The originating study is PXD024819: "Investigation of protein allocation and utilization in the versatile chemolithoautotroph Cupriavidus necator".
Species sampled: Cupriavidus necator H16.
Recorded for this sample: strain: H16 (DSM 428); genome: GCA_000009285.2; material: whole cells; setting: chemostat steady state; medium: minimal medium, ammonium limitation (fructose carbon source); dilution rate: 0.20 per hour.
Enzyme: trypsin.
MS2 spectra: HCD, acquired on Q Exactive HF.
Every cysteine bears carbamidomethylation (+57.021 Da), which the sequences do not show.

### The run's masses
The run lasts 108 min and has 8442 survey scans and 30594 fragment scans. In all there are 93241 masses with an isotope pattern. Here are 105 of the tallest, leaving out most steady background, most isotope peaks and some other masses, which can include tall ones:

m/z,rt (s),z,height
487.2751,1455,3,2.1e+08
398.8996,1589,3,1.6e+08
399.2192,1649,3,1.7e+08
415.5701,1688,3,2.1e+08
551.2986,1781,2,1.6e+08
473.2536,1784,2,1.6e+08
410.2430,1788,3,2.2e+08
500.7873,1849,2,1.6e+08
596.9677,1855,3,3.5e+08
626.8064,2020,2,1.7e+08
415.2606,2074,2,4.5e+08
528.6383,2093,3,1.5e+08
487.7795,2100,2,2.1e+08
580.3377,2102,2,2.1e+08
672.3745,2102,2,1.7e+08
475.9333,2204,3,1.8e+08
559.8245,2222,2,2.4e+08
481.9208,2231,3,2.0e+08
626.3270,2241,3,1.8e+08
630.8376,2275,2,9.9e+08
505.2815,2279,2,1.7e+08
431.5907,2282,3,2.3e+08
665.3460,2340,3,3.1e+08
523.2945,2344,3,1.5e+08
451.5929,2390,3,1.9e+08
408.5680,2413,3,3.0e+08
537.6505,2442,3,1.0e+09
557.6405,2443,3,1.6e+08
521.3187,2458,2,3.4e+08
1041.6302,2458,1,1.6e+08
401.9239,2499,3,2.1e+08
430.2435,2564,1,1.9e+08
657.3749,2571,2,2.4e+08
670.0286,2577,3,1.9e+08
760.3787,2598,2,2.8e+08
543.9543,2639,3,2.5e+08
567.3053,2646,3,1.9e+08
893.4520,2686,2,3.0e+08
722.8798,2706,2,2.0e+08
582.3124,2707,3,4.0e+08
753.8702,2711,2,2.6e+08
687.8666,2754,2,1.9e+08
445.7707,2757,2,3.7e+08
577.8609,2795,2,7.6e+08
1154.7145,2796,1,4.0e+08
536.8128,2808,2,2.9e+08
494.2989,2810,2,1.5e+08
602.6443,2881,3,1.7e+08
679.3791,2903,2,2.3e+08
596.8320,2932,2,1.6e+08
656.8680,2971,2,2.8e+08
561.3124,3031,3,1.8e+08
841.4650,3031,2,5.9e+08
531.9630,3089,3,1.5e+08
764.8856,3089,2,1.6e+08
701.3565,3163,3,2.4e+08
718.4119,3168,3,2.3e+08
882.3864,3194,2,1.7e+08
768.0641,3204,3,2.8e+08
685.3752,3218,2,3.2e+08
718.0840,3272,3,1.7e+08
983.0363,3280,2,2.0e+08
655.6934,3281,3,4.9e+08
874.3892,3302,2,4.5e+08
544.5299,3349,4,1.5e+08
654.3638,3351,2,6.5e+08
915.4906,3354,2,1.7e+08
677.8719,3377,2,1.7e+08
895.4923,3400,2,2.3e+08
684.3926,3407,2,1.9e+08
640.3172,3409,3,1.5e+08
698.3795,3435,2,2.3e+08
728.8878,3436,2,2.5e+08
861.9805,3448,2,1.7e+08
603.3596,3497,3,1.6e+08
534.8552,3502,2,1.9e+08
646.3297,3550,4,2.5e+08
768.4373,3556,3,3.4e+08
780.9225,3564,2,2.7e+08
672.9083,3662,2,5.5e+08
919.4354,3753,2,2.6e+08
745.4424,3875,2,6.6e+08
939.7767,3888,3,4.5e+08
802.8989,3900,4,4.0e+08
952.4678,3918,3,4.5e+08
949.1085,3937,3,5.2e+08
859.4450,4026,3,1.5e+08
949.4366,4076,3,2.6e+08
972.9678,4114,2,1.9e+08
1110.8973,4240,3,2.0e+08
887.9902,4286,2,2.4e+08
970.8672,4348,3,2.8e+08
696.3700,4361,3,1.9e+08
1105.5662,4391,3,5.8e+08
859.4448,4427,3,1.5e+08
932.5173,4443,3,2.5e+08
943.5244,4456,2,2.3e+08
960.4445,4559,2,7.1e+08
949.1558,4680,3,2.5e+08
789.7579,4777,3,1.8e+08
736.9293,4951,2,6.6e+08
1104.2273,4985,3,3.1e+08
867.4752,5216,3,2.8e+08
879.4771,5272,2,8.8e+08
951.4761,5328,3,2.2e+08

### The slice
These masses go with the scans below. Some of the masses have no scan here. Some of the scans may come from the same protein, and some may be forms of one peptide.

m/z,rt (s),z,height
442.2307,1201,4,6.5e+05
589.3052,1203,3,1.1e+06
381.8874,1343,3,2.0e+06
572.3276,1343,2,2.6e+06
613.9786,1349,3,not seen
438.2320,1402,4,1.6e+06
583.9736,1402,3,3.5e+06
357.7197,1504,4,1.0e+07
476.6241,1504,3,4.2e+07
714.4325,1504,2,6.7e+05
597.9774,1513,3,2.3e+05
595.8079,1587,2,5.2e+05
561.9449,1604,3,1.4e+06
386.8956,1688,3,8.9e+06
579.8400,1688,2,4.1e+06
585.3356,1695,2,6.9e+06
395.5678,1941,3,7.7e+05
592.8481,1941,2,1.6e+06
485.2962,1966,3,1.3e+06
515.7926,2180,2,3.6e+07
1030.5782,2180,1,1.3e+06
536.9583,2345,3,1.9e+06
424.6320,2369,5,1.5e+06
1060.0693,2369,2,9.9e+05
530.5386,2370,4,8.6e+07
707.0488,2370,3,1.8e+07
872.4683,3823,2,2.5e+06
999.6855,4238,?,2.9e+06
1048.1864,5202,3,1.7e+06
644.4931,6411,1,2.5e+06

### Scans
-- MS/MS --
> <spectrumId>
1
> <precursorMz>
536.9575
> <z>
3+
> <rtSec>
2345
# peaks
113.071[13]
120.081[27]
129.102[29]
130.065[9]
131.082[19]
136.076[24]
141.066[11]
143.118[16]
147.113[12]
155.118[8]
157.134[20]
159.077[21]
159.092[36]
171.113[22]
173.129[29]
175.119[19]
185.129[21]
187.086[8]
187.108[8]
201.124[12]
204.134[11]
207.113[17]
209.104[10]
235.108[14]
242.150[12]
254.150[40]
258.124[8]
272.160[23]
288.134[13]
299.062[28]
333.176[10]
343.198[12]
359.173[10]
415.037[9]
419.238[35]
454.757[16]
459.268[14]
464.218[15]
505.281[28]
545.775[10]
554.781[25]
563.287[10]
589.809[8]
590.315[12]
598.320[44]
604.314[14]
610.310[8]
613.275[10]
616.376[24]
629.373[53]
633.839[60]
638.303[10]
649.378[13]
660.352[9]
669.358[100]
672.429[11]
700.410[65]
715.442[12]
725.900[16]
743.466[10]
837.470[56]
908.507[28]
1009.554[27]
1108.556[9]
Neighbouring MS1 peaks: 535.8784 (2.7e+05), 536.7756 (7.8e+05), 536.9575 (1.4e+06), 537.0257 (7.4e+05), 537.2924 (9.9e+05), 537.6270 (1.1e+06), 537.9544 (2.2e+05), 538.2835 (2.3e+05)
Ranked matches:
* ASIAAWTAHAGLANVR - secure, 99%
Explained peaks:
175.119,y1
459.268,y4
629.373,y6
700.410,y7
837.470,y8
419.238,y8 2+
908.507,y9
454.757,y9 2+
1009.554,y10
505.281,y10 2+
598.320,y11 2+
633.839,y12 2+
669.358,y13 2+
725.900,y14 2+
159.077,b2
272.160,b3
343.198,b4
589.809,y11-NH3 2+
660.352,y13-H2O 2+
141.066,b2-H2O
254.150,b3-H2O
131.082,a2
143.118,internal GL-CO
157.134,internal IA-CO
171.113,internal GL
173.129,internal SI-CO
185.129,internal IA
201.124,internal SI
209.104,internal AH
242.150,internal AGL
258.124,internal AW
288.134,internal WT
359.173,internal AWT
159.092,W immonium

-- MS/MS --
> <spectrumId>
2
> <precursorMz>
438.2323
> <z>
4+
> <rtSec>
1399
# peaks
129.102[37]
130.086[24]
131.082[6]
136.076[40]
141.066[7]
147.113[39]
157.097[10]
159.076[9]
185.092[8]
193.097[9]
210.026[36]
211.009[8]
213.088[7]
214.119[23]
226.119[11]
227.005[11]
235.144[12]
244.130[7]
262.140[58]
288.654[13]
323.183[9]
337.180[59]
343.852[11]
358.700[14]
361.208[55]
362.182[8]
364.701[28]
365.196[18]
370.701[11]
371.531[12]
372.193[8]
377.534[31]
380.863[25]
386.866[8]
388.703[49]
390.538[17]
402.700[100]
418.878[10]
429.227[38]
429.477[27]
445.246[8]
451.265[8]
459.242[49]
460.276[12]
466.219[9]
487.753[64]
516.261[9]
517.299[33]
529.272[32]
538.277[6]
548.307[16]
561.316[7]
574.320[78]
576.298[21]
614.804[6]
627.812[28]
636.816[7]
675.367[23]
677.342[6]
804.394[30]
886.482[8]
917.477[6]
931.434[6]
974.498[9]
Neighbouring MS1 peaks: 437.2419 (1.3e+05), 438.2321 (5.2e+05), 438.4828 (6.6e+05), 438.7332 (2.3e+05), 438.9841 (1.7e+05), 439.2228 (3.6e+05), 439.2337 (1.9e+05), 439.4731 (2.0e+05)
Ranked matches:
* HARPNPMLGTTGGVVDK - secure, 99%
Explained peaks:
147.113,y1
262.140,y2
361.208,y3
460.276,y4
517.299,y5
574.320,y6
675.367,y7
576.298,b5
288.654,b5 2+
337.180,b6 2+
804.394,b7
402.700,b7 2+
917.477,b8
459.242,b8 2+
974.498,b9
487.753,b9 2+
538.277,b10 2+
129.102,y1-H2O
130.086,y1-NH3
244.130,y2-H2O
529.272,b10-H2O 2+
636.816,b13-H2O 2+
548.307,a5
131.082,internal GT-CO
141.066,internal GT-H2O
157.097,internal GV
159.076,internal GT
214.119,internal GGV

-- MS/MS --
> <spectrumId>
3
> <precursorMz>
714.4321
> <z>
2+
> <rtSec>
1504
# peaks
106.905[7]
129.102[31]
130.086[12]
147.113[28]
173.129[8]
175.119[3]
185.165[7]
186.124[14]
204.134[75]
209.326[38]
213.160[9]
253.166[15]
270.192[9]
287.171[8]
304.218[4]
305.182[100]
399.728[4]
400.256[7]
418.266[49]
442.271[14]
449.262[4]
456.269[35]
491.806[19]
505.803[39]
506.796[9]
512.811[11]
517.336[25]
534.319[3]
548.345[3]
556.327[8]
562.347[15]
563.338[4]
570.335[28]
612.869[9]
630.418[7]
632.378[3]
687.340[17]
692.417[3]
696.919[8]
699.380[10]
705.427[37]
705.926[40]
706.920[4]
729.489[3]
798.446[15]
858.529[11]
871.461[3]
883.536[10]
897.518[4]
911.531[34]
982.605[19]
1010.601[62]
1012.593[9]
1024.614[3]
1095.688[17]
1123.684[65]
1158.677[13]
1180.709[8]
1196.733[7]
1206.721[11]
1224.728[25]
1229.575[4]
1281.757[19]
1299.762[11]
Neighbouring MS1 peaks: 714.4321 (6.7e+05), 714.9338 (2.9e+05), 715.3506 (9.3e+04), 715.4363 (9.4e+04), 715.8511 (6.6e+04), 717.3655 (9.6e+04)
Ranked matches:
* IRKGDEVIVLTGK - secure, 99%
Explained peaks:
147.113,y1
204.134,y2
305.182,y3
418.266,y4
517.336,y5
630.418,y6
729.489,y7
858.529,y8
1158.677,y11
270.192,b2
570.335,b5
699.380,b6
798.446,b7
399.728,b7 2+
911.531,b8
456.269,b8 2+
1010.601,b9
505.803,b9 2+
1123.684,b10
562.347,b10 2+
1224.728,b11
612.869,b11 2+
1281.757,b12
129.102,y1-H2O
130.086,y1-NH3
186.124,y2-H2O
287.171,y3-H2O
400.256,y4-H2O
253.166,b2-NH3
1206.721,b11-H2O
632.378,b12-H2O 2+
883.536,a8
982.605,a9
1095.688,a10
1196.733,a11
705.427,p-H2O 2+
705.926,p-NH3 2+
185.165,internal VI-CO
213.160,internal VI

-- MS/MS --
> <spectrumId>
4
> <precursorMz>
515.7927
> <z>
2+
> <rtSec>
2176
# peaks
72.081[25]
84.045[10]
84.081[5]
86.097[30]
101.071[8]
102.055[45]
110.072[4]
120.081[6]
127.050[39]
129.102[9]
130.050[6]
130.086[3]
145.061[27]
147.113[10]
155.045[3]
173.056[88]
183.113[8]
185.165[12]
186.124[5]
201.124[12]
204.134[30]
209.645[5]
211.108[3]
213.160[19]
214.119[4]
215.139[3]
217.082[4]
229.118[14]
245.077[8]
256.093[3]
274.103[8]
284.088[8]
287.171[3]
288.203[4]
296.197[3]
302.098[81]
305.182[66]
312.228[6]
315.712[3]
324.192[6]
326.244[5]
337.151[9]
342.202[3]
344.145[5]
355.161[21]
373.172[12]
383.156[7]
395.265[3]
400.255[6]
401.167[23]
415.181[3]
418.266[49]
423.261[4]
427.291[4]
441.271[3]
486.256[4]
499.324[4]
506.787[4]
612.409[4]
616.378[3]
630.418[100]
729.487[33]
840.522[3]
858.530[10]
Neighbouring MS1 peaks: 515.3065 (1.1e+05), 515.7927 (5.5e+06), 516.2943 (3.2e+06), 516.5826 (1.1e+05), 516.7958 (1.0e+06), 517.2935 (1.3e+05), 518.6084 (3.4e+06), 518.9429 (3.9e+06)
Against scan 3, the neutral mass is about 397.28 Da lighter. The peaks in common include scan 3's y1, y2, y3, y4, y6, y7 and y8. Shifted by that mass: that scan's b5 to 173.056 (b2 here), b6 to 302.098 (b3 here), b7 to 401.167 (b4 here).
Ranked matches:
* GDEVIVLTGK - secure, 99%
Explained peaks:
147.113,y1
204.134,y2
305.182,y3
418.266,y4
630.418,y6
315.712,y6 2+
729.487,y7
858.530,y8
173.056,b2
302.098,b3
401.167,b4
129.102,y1-H2O
130.086,y1-NH3
186.124,y2-H2O
287.171,y3-H2O
400.255,y4-H2O
499.324,y5-H2O
612.409,y6-H2O
840.522,y8-H2O
155.045,b2-H2O
284.088,b3-H2O
383.156,b4-H2O
145.061,a2
274.103,a3
373.172,a4
506.787,p-H2O 2+
185.165,internal VI-CO
201.124,internal EV-CO
211.108,internal EV-H2O
213.160,internal VI
215.139,internal LT
217.082,internal DE-CO
229.118,internal EV
245.077,internal DE
312.228,internal VIV
324.192,internal EVI-H2O
326.244,internal IVL
342.202,internal EVI
344.145,internal DEV
427.291,internal IVLT
441.271,internal EVIV
72.081,V immonium
84.045,E-H2O immonium
84.081,K-NH3 immonium
86.097,L/I immonium
102.055,E immonium

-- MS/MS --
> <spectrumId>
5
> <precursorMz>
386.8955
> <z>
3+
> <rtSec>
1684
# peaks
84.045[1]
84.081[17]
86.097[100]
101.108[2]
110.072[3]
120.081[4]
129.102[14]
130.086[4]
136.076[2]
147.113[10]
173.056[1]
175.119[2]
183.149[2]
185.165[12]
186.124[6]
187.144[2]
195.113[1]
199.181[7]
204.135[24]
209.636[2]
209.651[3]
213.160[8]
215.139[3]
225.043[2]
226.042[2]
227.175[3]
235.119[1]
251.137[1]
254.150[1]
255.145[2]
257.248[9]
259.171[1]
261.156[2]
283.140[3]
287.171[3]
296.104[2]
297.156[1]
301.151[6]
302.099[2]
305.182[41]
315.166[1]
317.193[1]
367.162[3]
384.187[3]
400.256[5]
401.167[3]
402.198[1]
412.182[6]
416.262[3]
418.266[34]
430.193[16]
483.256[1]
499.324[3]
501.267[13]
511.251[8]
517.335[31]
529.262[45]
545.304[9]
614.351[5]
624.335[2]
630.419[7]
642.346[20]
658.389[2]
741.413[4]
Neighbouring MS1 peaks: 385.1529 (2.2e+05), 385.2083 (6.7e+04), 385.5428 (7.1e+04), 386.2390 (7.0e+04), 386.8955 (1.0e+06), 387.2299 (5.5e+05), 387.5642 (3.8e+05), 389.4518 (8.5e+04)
Relative to scan 4, this peptide measures about 128.09 Da heavier. Recurring here: that scan's y1, y2, y3, y4 and y6. Moved by the same mass: scan 4's b2 to 301.151 (b3 here), b3 to 430.193 (b4 here), b4 to 529.262 (b5 here).
Ranked matches:
* KGDEVIVLTGK - secure, 99%
Explained peaks:
147.113,y1
204.135,y2
305.182,y3
418.266,y4
209.636,y4 2+
517.335,y5
259.171,y5 2+
630.419,y6
186.124,b2
301.151,b3
430.193,b4
529.262,b5
642.346,b6
741.413,b7
129.102,y1-H2O
130.086,y1-NH3
287.171,y3-H2O
400.256,y4-H2O
499.324,y5-H2O
283.140,b3-H2O
412.182,b4-H2O
511.251,b5-H2O
624.335,b6-H2O
101.108,a1
402.198,a4
501.267,a5
614.351,a6
173.056,internal GD
185.165,internal VI-CO
187.144,internal LT-CO
213.160,internal VI
215.139,internal LT
302.099,internal GDE
401.167,internal GDEV
84.045,E-H2O immonium
84.081,K-NH3 immonium
86.097,L/I immonium

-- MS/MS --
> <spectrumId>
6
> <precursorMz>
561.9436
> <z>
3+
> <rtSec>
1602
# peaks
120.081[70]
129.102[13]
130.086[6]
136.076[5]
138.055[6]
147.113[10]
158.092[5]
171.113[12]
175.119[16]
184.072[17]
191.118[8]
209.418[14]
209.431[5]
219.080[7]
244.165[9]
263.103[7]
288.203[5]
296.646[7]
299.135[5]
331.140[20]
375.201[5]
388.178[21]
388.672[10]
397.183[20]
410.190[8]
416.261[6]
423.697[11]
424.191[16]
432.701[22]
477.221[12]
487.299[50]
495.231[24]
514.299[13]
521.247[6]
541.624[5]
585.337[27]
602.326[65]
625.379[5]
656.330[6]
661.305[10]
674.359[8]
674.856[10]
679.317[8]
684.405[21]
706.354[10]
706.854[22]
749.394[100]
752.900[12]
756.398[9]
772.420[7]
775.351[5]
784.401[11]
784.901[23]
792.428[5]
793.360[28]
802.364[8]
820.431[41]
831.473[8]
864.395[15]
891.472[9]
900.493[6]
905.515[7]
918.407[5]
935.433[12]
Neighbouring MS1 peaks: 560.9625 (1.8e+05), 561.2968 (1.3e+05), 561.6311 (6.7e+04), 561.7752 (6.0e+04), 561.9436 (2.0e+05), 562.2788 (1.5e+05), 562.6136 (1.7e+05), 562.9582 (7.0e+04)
Ranked matches:
* GGAHTAPSNAAFDAQLR - secure, 99%
Explained peaks:
175.119,y1
288.203,y2
416.261,y3
487.299,y4
602.326,y5
749.394,y6
375.201,y6 2+
820.431,y7
891.472,y8
424.191,b5
495.231,b6
296.646,b7 2+
679.317,b8
793.360,b9
397.183,b9 2+
864.395,b10
432.701,b10 2+
935.433,b11
477.221,b6-H2O
661.305,b8-H2O
775.351,b9-H2O
388.178,b9-H2O 2+
388.672,b9-NH3 2+
423.697,b10-H2O 2+
918.407,b11-NH3
158.092,a3
263.103,internal FD
299.135,internal PSN
120.081,F immonium

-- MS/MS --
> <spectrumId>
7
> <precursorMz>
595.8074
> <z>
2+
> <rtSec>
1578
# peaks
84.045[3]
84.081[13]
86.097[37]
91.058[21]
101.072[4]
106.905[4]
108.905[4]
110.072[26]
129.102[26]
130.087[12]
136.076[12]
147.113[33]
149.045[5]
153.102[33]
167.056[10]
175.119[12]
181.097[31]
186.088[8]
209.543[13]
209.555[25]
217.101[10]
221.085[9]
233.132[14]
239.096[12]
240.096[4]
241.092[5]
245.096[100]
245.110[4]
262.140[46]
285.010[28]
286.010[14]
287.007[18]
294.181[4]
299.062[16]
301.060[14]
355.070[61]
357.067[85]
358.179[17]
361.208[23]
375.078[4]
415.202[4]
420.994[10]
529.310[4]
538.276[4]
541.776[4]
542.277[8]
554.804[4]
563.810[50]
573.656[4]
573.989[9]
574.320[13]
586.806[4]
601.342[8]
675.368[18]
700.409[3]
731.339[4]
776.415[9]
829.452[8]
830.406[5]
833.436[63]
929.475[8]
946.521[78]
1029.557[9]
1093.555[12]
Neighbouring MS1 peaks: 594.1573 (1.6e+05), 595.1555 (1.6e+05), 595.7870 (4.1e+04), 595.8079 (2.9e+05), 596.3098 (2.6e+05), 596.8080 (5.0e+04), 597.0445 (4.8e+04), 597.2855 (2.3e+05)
Compared with scan 2, this peptide measures about 559.30 Da lighter. Recurring here: scan 2's y1, y2, y3, y6 and y7. Shifted by that mass: that scan's b7 to 245.096 (b2 here), b8 to 358.179 (b3 here), b9 to 415.202 (b4 here).
Ranked matches:
* PM[Oxidation]LGTTGGVVDK - secure, 99%
Explained peaks:
147.113,y1
262.140,y2
361.208,y3
574.320,y6
675.368,y7
776.415,y8
833.436,y9
946.521,y10
1093.555,y11
245.096,b2
358.179,b3
415.202,b4
731.339,b8
830.406,b9
929.475,b10
129.102,y1-H2O
130.087,y1-NH3
245.110,y2-NH3
1029.557,y11-CH4SO
538.276,y11-H2O 2+
181.097,b2-CH4SO
294.181,b3-CH4SO
217.101,a2
563.810,p-CH4SO 2+
586.806,p-H2O 2+
84.081,K-NH3 immonium
86.097,L/I immonium

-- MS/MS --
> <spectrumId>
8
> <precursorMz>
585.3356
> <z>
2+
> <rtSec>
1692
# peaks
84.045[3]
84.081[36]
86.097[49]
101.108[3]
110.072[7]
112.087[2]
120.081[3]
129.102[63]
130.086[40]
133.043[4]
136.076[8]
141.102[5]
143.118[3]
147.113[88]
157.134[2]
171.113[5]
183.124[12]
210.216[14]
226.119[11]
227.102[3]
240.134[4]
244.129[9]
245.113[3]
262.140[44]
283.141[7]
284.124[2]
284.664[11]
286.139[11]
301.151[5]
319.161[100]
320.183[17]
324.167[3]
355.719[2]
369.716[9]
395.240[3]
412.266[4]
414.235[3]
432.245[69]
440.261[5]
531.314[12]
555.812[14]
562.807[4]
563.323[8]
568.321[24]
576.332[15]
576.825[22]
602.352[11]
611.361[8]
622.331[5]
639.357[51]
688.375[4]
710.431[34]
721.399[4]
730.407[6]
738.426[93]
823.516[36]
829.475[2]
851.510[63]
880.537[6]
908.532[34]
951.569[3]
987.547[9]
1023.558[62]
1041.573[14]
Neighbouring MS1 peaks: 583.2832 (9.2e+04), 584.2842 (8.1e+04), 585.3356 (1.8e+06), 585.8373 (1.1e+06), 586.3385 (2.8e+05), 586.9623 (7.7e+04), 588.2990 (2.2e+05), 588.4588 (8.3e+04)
Ranked matches:
* [Delta:H(2)C(2)]-RGTVQAVLGDK - favoured, 80%
Explained peaks:
147.113,y1
262.140,y2
319.161,y3
432.245,y4
531.314,y5
602.352,y6
730.407,y7
829.475,y8
987.547,y10
183.124,b1
440.261,b4
568.321,b5
284.664,b5 2+
639.357,b6
320.183,b6 2+
738.426,b7
369.716,b7 2+
851.510,b8
908.532,b9
1023.558,b10
129.102,y1-H2O
130.086,y1-NH3
244.129,y2-H2O
245.113,y2-NH3
301.151,y3-H2O
414.235,y4-H2O
324.167,b3-NH3
622.331,b6-NH3
721.399,b7-NH3
412.266,a4
611.361,a6
710.431,a7
823.516,a8
880.537,a9
576.332,p-H2O 2+
576.825,p-NH3 2+
143.118,internal AV-CO
171.113,internal AV
286.139,internal LGD
84.045,Q-NH3 immonium
84.081,K-NH3 immonium
86.097,L/I immonium
101.108,K immonium
112.087,R-NH3 immonium

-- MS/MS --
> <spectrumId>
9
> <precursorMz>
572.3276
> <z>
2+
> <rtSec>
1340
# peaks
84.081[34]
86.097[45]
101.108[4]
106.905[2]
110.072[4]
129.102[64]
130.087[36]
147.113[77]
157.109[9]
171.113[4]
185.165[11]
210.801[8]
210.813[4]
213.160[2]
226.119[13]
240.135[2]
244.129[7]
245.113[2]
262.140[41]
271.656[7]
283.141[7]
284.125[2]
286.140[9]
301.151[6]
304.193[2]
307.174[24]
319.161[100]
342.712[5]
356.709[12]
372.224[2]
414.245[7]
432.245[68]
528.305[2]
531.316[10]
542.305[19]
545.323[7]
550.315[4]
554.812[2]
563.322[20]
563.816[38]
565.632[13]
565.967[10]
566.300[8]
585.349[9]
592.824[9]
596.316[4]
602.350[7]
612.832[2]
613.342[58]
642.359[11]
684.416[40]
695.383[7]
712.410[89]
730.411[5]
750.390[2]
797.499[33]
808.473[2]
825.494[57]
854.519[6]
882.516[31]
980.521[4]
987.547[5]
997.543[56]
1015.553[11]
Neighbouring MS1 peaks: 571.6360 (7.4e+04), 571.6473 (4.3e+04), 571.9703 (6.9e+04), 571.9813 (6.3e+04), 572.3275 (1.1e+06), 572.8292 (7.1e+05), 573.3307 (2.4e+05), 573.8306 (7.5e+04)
Ranked matches:
* RGTVQAVLGDK - secure, 99%
Explained peaks:
147.113,y1
262.140,y2
319.161,y3
432.245,y4
531.316,y5
602.350,y6
730.411,y7
987.547,y10
414.245,b4
542.305,b5
271.656,b5 2+
613.342,b6
307.174,b6 2+
712.410,b7
356.709,b7 2+
825.494,b8
882.516,b9
997.543,b10
129.102,y1-H2O
130.087,y1-NH3
244.129,y2-H2O
245.113,y2-NH3
301.151,y3-H2O
596.316,b6-NH3
695.383,b7-NH3
808.473,b8-NH3
980.521,b10-NH3
585.349,a6
684.416,a7
797.499,a8
854.519,a9
563.322,p-H2O 2+
563.816,p-NH3 2+
171.113,internal AV
185.165,internal VL-CO
213.160,internal VL
286.140,internal LGD
84.081,K-NH3 immonium
86.097,L/I immonium
101.108,K immonium

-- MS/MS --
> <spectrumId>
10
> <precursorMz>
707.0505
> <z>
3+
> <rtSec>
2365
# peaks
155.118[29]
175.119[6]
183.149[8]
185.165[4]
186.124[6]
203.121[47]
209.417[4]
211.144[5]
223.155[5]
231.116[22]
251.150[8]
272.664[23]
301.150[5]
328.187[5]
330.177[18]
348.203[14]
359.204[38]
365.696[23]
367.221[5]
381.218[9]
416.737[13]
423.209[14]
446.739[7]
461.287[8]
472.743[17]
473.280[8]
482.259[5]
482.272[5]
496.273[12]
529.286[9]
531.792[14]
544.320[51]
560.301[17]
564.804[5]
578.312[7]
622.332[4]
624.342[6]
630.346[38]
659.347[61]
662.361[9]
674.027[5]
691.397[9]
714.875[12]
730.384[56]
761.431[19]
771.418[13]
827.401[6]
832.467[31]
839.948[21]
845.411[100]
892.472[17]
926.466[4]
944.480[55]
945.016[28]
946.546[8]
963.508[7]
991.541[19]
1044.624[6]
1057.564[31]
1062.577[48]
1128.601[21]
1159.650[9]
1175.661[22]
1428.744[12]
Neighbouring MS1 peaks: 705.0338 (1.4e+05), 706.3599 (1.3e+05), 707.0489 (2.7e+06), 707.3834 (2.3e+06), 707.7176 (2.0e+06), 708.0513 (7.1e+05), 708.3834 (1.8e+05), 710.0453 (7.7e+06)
Ranked matches:
* VMPLHISNVALVDAN[Deamidated]GKPSR - secure, 99%
Explained peaks:
175.119,y1
359.204,y3
544.320,y5
272.664,y5 2+
659.347,y6
330.177,y6 2+
730.384,y7
365.696,y7 2+
845.411,y8
423.209,y8 2+
944.480,y9
472.743,y9 2+
1057.564,y10
529.286,y10 2+
1128.601,y11
564.804,y11 2+
1428.744,y14
714.875,y14 2+
771.418,y15 2+
839.948,y16 2+
945.016,y18 2+
630.346,y18 3+
674.027,y19 3+
231.116,b2
578.312,b5
691.397,b6
892.472,b8
446.739,b8 2+
991.541,b9
496.273,b9 2+
1062.577,b10
531.792,b10 2+
1175.661,b11
827.401,y8-H2O
926.466,y9-H2O
662.361,y13-H2O 2+
560.301,b5-H2O
203.121,a2
183.149,internal PL-CO
186.124,internal GK
211.144,internal PL
223.155,internal LH-CO
251.150,internal LH
301.150,internal SNV
328.187,internal LVD
348.203,internal PLH
461.287,internal PLHI

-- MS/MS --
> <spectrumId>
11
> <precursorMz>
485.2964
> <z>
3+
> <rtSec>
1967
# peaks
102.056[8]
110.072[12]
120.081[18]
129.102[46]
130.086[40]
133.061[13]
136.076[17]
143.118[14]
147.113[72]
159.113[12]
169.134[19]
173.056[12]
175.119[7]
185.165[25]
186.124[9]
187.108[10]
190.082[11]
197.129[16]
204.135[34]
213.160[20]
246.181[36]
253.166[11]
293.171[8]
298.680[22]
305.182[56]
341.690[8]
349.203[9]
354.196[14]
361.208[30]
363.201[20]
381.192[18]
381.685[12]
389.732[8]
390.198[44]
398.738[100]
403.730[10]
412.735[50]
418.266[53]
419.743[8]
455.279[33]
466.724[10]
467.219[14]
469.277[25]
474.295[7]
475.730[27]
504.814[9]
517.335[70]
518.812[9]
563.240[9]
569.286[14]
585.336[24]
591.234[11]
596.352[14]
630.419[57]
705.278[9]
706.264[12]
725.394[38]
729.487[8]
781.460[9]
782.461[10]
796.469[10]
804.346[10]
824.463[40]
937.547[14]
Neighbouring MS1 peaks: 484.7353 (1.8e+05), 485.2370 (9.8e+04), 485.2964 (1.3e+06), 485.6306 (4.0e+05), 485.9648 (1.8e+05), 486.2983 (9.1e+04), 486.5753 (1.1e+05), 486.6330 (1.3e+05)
Ranked matches:
* [Delta:H(2)C(2)]-IRKGDEVIVLTGK - uncertain, 45%
Explained peaks:
147.113,y1
204.135,y2
305.182,y3
418.266,y4
517.335,y5
630.419,y6
729.487,y7
596.352,b5
298.680,b5 2+
725.394,b6
363.201,b6 2+
824.463,b7
412.735,b7 2+
937.547,b8
469.277,b8 2+
518.812,b9 2+
129.102,y1-H2O
130.086,y1-NH3
186.124,y2-H2O
187.108,y2-NH3
354.196,b6-H2O 2+
403.730,b7-H2O 2+
796.469,a7
173.056,internal GD
185.165,internal VI-CO
213.160,internal VI
102.056,E immonium

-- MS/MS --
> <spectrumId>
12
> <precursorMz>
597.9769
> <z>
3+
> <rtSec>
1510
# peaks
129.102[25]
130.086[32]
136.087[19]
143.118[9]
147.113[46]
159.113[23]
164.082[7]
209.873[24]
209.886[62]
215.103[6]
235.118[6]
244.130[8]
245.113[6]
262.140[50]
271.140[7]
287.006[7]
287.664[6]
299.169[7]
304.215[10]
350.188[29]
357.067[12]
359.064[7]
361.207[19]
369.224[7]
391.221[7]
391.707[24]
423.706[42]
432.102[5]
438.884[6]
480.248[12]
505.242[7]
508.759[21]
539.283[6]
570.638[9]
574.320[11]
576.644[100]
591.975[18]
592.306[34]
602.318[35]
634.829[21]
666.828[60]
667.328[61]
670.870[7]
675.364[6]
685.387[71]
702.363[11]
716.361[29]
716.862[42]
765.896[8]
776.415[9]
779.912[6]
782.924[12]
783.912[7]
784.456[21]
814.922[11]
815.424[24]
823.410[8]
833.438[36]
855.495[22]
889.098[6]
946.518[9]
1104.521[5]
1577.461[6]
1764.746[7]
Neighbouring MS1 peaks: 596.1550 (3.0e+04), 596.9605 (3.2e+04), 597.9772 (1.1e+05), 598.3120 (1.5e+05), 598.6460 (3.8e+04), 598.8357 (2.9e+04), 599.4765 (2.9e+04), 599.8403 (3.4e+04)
Compared with scan 2, the neutral mass is about 42.01 Da heavier. Recurring here: scan 2's y1, y2, y3, y6 and y7. Shifted by that mass, divided by the ion's charge: scan 2's b7 2+ to 423.706, b8 2+ to 480.248, b9 2+ to 508.759.
Ranked matches:
* [Delta:H(2)C(2)]-HARPNPM[Oxidation]LGTTGGVVDK - favoured, 80%
Explained peaks:
147.113,y1
262.140,y2
361.207,y3
574.320,y6
287.664,y6 2+
675.364,y7
776.415,y8
833.438,y9
946.518,y10
814.922,y16 2+
164.082,b1
235.118,b2
391.221,b3
602.318,b5
350.188,b6 2+
423.706,b7 2+
480.248,b8 2+
508.759,b9 2+
666.828,b13 2+
716.361,b14 2+
765.896,b15 2+
823.410,b16 2+
129.102,y1-H2O
130.086,y1-NH3
244.130,y2-H2O
245.113,y2-NH3
815.424,y9-H2O
782.924,y16-CH4SO 2+
136.087,a1
576.644,p-CH4SO 3+
591.975,p-H2O 3+
592.306,p-NH3 3+
215.103,internal VD
667.328,b13 2+ isotope
716.862,b14 2+ isotope

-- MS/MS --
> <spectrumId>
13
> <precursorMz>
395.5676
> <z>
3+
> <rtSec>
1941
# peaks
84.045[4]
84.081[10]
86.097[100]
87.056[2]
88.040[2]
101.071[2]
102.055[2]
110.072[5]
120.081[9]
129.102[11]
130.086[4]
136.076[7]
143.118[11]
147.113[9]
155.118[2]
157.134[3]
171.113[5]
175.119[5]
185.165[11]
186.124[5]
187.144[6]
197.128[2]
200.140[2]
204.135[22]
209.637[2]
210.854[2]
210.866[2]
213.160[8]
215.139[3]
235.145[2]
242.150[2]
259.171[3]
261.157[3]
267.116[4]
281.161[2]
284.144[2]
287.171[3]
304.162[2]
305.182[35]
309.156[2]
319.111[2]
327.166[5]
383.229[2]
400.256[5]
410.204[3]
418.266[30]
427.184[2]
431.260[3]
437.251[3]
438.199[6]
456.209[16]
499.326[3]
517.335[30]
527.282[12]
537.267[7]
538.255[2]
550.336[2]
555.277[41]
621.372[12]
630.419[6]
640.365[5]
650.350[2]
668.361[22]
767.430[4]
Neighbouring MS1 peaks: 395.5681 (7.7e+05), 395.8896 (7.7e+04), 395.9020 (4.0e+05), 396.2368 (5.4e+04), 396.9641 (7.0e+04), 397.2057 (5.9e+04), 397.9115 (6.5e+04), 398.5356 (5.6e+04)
Compared with scan 5, the neutral mass is about 26.02 Da heavier. The peaks in common include scan 5's y1, y2, y3, y4, y4 2+, y5, y5 2+ and y6. Shifted by that mass: that scan's b3 to 327.166, b4 to 456.209, b5 to 555.277, b6 to 668.361, b7 to 767.430.
Ranked matches:
* [Delta:H(2)C(2)]-KGDEVIVLTGK - probable, 90%
Explained peaks:
147.113,y1
204.135,y2
305.182,y3
418.266,y4
209.637,y4 2+
517.335,y5
259.171,y5 2+
630.419,y6
155.118,b1
327.166,b3
456.209,b4
555.277,b5
668.361,b6
767.430,b7
129.102,y1-H2O
130.086,y1-NH3
186.124,y2-H2O
287.171,y3-H2O
400.256,y4-H2O
499.326,y5-H2O
309.156,b3-H2O
438.199,b4-H2O
537.267,b5-H2O
538.255,b5-NH3
650.350,b6-H2O
527.282,a5
640.365,a6
185.165,internal VI-CO
187.144,internal LT-CO
197.128,internal LT-H2O
213.160,internal VI
215.139,internal LT
84.045,E-H2O immonium
84.081,K-NH3 immonium
86.097,L/I immonium
88.040,D immonium
102.055,E immonium

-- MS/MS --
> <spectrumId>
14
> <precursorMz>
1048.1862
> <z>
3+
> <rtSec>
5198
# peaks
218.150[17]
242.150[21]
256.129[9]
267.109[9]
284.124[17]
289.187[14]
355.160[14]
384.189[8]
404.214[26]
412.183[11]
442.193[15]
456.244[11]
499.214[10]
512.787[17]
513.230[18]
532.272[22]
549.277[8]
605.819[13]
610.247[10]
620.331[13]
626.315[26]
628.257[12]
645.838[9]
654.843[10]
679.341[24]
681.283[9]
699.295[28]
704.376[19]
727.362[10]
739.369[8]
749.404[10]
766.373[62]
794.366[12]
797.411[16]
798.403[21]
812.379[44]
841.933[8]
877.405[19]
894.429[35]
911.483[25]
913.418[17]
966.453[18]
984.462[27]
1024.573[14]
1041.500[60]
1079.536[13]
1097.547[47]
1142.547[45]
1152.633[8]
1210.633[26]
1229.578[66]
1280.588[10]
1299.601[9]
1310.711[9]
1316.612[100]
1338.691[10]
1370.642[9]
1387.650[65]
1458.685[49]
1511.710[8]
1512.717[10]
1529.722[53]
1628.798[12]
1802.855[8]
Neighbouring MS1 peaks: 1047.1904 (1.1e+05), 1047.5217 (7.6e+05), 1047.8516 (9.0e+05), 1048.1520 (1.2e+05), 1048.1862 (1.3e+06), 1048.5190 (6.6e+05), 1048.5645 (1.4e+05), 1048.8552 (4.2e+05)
Ranked matches: no confident match

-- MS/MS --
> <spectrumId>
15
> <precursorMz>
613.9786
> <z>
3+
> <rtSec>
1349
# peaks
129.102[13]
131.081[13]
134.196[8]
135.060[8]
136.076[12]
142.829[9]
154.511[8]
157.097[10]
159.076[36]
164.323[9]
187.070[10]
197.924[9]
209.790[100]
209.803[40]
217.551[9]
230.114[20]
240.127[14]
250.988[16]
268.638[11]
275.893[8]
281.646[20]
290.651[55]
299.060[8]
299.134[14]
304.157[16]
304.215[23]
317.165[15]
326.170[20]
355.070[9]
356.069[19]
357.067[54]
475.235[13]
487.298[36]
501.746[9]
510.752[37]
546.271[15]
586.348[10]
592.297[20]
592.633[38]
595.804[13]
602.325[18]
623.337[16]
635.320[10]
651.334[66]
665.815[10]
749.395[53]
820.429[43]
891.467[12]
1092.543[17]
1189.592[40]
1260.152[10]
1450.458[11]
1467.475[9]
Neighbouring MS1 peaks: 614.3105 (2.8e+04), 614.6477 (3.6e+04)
Relative to scan 6, this peptide measures about 156.11 Da heavier. Recurring here: scan 6's y4, y5, y6, y7 and y8. Moved by the same mass, divided by the ion's charge: that scan's b6 to 651.334 (b7 here), b9 2+ to 475.235 (b10 2+ here), b10 2+ to 510.752 (b11 2+ here).
Ranked matches:
* RGGAHTAPSNAAFDAQLR - secure, 99%
Explained peaks:
487.298,y4
602.325,y5
749.395,y6
820.429,y7
891.467,y8
1092.543,y10
1189.592,y11
240.127,b5 2+
290.651,b6 2+
651.334,b7
326.170,b7 2+
475.235,b10 2+
510.752,b11 2+
546.271,b12 2+
281.646,b6-H2O 2+
317.165,b7-H2O 2+
501.746,b11-H2O 2+
623.337,a7
159.076,internal DA-CO
187.070,internal DA
299.134,internal PSN

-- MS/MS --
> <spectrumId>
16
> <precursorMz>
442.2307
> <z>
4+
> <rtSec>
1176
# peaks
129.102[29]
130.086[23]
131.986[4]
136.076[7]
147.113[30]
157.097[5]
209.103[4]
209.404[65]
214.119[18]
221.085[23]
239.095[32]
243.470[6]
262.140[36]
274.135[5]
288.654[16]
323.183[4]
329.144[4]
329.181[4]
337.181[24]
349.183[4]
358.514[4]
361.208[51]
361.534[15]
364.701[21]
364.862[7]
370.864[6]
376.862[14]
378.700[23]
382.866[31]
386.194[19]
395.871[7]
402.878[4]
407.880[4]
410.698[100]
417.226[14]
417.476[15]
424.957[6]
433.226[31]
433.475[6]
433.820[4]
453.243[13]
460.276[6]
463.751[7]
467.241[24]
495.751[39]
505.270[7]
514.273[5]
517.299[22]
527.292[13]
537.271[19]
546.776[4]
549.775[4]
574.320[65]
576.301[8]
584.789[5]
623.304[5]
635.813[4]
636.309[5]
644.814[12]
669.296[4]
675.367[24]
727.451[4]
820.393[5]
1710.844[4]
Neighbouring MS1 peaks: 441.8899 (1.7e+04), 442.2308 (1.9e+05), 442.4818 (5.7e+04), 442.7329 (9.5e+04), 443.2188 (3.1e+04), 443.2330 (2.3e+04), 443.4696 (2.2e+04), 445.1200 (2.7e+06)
Relative to scan 2, this peptide measures about 15.99 Da heavier. The peaks in common include that scan's b6 2+, y1, y2, y3, y4, y5, y6 and y7. Moved by the same mass, divided by the ion's charge: scan 2's b7 to 820.393, b7 2+ to 410.698, b8 2+ to 467.241, b9 2+ to 495.751.
Ranked matches:
* HARPNPM[Oxidation]LGTTGGVVDK - secure, 99%
Explained peaks:
147.113,y1
262.140,y2
361.208,y3
460.276,y4
517.299,y5
574.320,y6
675.367,y7
417.226,y9 2+
209.103,b2
576.301,b5
288.654,b5 2+
337.181,b6 2+
820.393,b7
410.698,b7 2+
274.135,b7 3+
467.241,b8 2+
495.751,b9 2+
129.102,y1-H2O
130.086,y1-NH3
329.181,y7-H2O 2+
537.271,b10-H2O 2+
644.814,b13-H2O 2+
157.097,internal GV
214.119,internal GGV

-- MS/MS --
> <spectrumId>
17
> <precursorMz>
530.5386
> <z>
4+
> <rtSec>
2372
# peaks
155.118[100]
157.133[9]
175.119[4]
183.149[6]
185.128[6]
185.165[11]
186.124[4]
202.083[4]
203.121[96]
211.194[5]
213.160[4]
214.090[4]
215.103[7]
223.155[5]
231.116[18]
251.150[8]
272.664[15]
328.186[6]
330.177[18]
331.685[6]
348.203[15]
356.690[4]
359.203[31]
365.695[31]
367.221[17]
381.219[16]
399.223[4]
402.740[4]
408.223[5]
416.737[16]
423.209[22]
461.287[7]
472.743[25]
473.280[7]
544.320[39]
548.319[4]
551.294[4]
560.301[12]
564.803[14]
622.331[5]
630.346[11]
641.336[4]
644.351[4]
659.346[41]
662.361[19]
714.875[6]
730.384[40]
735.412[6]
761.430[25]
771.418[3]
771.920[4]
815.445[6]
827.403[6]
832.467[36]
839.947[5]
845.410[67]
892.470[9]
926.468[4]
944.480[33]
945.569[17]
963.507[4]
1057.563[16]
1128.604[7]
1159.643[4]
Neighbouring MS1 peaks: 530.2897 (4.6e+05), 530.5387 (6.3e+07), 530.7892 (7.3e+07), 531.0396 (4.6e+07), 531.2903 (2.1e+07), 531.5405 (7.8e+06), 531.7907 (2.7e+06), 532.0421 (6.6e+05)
Same neutral mass as scan 10, in a different charge state and at about the same time. Shared peaks include that scan's y9 2+, y10, y11, y11 2+, y14 2+, y15 2+, y16 2+ and y18 3+.
Ranked matches:
* VMPLHISNVALVDAN[Deamidated]GKPSR - secure, 99%
Explained peaks:
175.119,y1
359.203,y3
544.320,y5
272.664,y5 2+
659.346,y6
330.177,y6 2+
730.384,y7
365.695,y7 2+
845.410,y8
423.209,y8 2+
944.480,y9
472.743,y9 2+
1057.563,y10
1128.604,y11
564.803,y11 2+
714.875,y14 2+
771.418,y15 2+
839.947,y16 2+
560.301,y16 3+
630.346,y18 3+
231.116,b2
892.470,b8
641.336,y6-H2O
356.690,y7-H2O 2+
827.403,y8-H2O
926.468,y9-H2O
203.121,a2
157.133,internal AL-CO
185.128,internal AL
185.165,internal LV-CO
186.124,internal GK
202.083,internal SN
213.160,internal LV
215.103,internal VD
223.155,internal LH-CO
251.150,internal LH
328.186,internal LVD
348.203,internal PLH
399.223,internal ALVD
461.287,internal PLHI
548.319,internal PLHIS
662.361,internal PLHISN
771.920,y15 2+ isotope

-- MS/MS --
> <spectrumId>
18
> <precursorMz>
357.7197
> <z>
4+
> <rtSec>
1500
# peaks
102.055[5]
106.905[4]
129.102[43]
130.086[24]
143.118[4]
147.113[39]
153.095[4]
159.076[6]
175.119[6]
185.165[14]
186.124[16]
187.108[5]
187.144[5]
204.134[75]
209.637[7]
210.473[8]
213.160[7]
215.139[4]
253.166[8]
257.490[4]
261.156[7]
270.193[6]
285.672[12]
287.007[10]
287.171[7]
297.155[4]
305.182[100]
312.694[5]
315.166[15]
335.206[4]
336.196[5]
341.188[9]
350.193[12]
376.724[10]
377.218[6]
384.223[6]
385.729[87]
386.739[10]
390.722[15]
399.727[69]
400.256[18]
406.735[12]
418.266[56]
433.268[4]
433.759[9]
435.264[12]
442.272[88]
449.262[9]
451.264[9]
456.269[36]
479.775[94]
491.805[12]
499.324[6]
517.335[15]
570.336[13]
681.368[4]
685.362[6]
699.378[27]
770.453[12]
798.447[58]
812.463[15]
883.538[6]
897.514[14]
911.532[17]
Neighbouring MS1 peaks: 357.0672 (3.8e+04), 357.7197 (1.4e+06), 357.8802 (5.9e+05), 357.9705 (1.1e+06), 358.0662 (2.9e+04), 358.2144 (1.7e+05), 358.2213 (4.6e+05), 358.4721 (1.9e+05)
The same neutral mass as scan 3, at another charge and at about the same time. Recurring here: that scan's b7 2+, b8, b8 2+, y1, y2, y3, y4 and y5.
Ranked matches:
* IRKGDEVIVLTGK - secure, 99%
Explained peaks:
147.113,y1
204.134,y2
305.182,y3
153.095,y3 2+
418.266,y4
209.637,y4 2+
517.335,y5
270.193,b2
570.336,b5
285.672,b5 2+
699.378,b6
350.193,b6 2+
798.447,b7
399.727,b7 2+
911.532,b8
456.269,b8 2+
129.102,y1-H2O
130.086,y1-NH3
186.124,y2-H2O
187.108,y2-NH3
287.171,y3-H2O
400.256,y4-H2O
499.324,y5-H2O
253.166,b2-NH3
681.368,b6-H2O
341.188,b6-H2O 2+
390.722,b7-H2O 2+
770.453,a7
883.538,a8
159.076,internal TG
185.165,internal VI-CO
187.144,internal LT-CO
213.160,internal VI
215.139,internal LT
102.055,E immonium

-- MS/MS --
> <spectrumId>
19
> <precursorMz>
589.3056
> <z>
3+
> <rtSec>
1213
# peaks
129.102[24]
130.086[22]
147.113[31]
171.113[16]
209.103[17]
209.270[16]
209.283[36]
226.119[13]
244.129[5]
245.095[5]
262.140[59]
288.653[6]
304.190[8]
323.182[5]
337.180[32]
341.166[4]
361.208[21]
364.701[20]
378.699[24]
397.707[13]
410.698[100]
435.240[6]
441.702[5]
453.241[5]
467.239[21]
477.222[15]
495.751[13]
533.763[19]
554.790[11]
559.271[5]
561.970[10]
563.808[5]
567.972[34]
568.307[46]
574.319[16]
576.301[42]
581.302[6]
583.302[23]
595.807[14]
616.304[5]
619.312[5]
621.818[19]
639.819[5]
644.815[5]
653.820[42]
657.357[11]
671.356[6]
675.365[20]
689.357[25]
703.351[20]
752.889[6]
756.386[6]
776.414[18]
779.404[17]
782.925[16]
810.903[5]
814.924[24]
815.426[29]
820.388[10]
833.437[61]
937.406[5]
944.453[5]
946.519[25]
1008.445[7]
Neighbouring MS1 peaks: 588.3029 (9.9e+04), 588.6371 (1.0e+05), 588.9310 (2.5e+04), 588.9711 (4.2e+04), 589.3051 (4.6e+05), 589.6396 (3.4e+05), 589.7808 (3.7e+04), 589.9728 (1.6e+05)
The same neutral mass as scan 16, in a different charge state. Recurring here: scan 16's b7 2+, b8 2+, b9 2+, y1, y2, y3, y6 and y7.
Ranked matches:
* HARPNPM[Oxidation]LGTTGGVVDK - secure, 99%
Explained peaks:
147.113,y1
262.140,y2
361.208,y3
574.319,y6
675.365,y7
776.414,y8
833.437,y9
946.519,y10
595.807,y12 2+
779.404,y15 2+
814.924,y16 2+
209.103,b2
576.301,b5
288.653,b5 2+
337.180,b6 2+
820.388,b7
410.698,b7 2+
467.239,b8 2+
495.751,b9 2+
653.820,b13 2+
703.351,b14 2+
752.889,b15 2+
129.102,y1-H2O
130.086,y1-NH3
244.129,y2-H2O
657.357,y7-H2O
815.426,y9-H2O
563.808,y12-CH4SO 2+
782.925,y16-CH4SO 2+
559.271,b5-NH3
756.386,b7-CH4SO
616.304,b12-H2O 2+
644.815,b13-H2O 2+
567.972,p-CH4SO 3+
583.302,p-H2O 3+
171.113,internal LG
245.095,internal PM[Oxidation]
568.307,p-CH4SO 3+ isotope

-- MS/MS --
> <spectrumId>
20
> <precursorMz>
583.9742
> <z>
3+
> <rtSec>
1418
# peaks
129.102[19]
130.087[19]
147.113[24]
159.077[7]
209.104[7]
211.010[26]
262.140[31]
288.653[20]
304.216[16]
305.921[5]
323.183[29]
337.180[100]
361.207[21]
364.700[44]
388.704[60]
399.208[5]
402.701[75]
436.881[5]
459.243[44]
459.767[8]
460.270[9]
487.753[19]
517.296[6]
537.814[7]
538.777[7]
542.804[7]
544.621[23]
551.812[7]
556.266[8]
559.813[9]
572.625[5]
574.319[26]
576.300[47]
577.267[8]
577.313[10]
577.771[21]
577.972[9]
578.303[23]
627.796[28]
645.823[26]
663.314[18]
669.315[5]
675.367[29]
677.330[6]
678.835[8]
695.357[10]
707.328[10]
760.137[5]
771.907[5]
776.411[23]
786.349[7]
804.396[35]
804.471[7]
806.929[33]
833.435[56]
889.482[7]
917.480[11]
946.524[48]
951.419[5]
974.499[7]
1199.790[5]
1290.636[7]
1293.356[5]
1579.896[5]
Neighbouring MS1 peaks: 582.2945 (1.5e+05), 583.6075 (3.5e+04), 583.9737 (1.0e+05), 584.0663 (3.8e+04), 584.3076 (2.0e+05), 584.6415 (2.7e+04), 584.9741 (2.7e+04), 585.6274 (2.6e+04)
The same neutral mass as scan 2, at another charge and at about the same time. The peaks in common include scan 2's b9, b9 2+, y1, y2, y3, y5, y6 and y7.
Ranked matches:
* HARPNPMLGTTGGVVDK - secure, 99%
Explained peaks:
147.113,y1
262.140,y2
361.207,y3
517.296,y5
574.319,y6
675.367,y7
776.411,y8
833.435,y9
946.524,y10
806.929,y16 2+
209.104,b2
576.300,b5
288.653,b5 2+
337.180,b6 2+
804.396,b7
402.701,b7 2+
917.480,b8
459.243,b8 2+
974.499,b9
487.753,b9 2+
1290.636,b13
645.823,b13 2+
695.357,b14 2+
129.102,y1-H2O
130.087,y1-NH3
889.482,a8
577.972,p-H2O 3+
578.303,p-NH3 3+
159.077,internal GT
399.208,internal PMLG

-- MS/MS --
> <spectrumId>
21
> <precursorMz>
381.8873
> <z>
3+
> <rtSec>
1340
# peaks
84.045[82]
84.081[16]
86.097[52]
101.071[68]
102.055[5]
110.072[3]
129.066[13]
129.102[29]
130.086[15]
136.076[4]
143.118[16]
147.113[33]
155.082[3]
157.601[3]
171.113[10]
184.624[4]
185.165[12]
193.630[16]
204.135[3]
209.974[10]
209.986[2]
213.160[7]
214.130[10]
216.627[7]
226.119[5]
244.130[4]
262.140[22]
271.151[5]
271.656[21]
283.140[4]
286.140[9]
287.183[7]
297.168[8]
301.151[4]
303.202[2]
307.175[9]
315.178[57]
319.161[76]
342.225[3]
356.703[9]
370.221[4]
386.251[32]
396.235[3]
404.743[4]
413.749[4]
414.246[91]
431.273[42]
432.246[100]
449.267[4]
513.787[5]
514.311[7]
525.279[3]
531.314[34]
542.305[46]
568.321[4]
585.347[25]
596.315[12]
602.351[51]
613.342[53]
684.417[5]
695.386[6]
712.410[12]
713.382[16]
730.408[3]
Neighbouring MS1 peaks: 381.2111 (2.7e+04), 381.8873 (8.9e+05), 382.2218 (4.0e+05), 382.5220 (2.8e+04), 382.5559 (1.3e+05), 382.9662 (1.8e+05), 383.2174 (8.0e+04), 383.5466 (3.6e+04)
The same neutral mass as scan 9, at another charge and at about the same time. Recurring here: that scan's b7, y1, y2, y3, y4, y5, y6 and y7.
Ranked matches:
* RGTVQAVLGDK - secure, 99%
Explained peaks:
147.113,y1
262.140,y2
319.161,y3
432.246,y4
216.627,y4 2+
531.314,y5
602.351,y6
730.408,y7
214.130,b2
315.178,b3
414.246,b4
542.305,b5
271.656,b5 2+
613.342,b6
307.175,b6 2+
712.410,b7
129.102,y1-H2O
130.086,y1-NH3
244.130,y2-H2O
301.151,y3-H2O
713.382,y7-NH3
297.168,b3-H2O
396.235,b4-H2O
525.279,b5-NH3
596.315,b6-NH3
695.386,b7-NH3
287.183,a3
386.251,a4
514.311,a5
585.347,a6
684.417,a7
143.118,internal AV-CO
171.113,internal AV
185.165,internal VL-CO
213.160,internal VL
286.140,internal LGD
84.045,Q-NH3 immonium
84.081,K-NH3 immonium
86.097,L/I immonium
101.071,Q immonium

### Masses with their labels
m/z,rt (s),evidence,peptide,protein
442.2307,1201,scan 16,HARPNPM[Oxidation]LGTTGGVVDK,rplX
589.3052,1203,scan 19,HARPNPM[Oxidation]LGTTGGVVDK,rplX
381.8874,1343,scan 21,RGTVQAVLGDK,rplX
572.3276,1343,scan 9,RGTVQAVLGDK,rplX
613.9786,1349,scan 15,RGGAHTAPSNAAFDAQLR,DUF938 domain-containing protein (Q0JYJ6)
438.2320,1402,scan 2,HARPNPMLGTTGGVVDK,rplX
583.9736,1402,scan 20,HARPNPMLGTTGGVVDK,rplX
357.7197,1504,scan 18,IRKGDEVIVLTGK,rplX
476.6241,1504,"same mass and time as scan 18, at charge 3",IRKGDEVIVLTGK,rplX
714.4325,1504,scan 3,IRKGDEVIVLTGK,rplX
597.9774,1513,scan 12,[Delta:H(2)C(2)]-HARPNPM[Oxidation]LGTTGGVVDK (uncertain),"rplX, if the peptide is right"
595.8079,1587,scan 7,PM[Oxidation]LGTTGGVVDK,rplX
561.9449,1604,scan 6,GGAHTAPSNAAFDAQLR,DUF938 domain-containing protein (Q0JYJ6)
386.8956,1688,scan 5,KGDEVIVLTGK,rplX
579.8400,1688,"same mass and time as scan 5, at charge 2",KGDEVIVLTGK,rplX
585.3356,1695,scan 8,[Delta:H(2)C(2)]-RGTVQAVLGDK (uncertain),"rplX, if the peptide is right"
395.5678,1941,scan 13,[Delta:H(2)C(2)]-KGDEVIVLTGK,rplX
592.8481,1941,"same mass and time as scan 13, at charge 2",[Delta:H(2)C(2)]-KGDEVIVLTGK,rplX
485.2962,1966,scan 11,[Delta:H(2)C(2)]-IRKGDEVIVLTGK (only a guess),"rplX, if the peptide is right"
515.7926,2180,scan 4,GDEVIVLTGK,rplX
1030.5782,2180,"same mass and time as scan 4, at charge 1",GDEVIVLTGK,rplX
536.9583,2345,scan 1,ASIAAWTAHAGLANVR,DUF938 domain-containing protein (Q0JYJ6)
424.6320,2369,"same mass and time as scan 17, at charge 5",VMPLHISNVALVDAN[Deamidated]GKPSR,rplX
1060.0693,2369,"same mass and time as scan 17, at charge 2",VMPLHISNVALVDAN[Deamidated]GKPSR,rplX
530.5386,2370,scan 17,VMPLHISNVALVDAN[Deamidated]GKPSR,rplX
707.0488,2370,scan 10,VMPLHISNVALVDAN[Deamidated]GKPSR,rplX
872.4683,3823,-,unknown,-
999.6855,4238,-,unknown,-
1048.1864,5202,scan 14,unknown,-
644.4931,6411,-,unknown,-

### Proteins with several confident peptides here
- Scans 1, 6 and 15: 3 peptides of DUF938 domain-containing protein (H16_B2396, Q0JYJ6). These scans cover residues 72-87 and 146-163 of its 209 residues.
- Scans 2, 3, 4, 5, 7, 9, 10, 13, 16, 17, 18, 19, 20 and 21: 7 peptides of Large ribosomal subunit protein uL24 (rplX, Q0K630). These scans cover residues 4-16, 21-31 and 43-79 of its 102 residues. Scans 8, 11 and 12 may belong here too.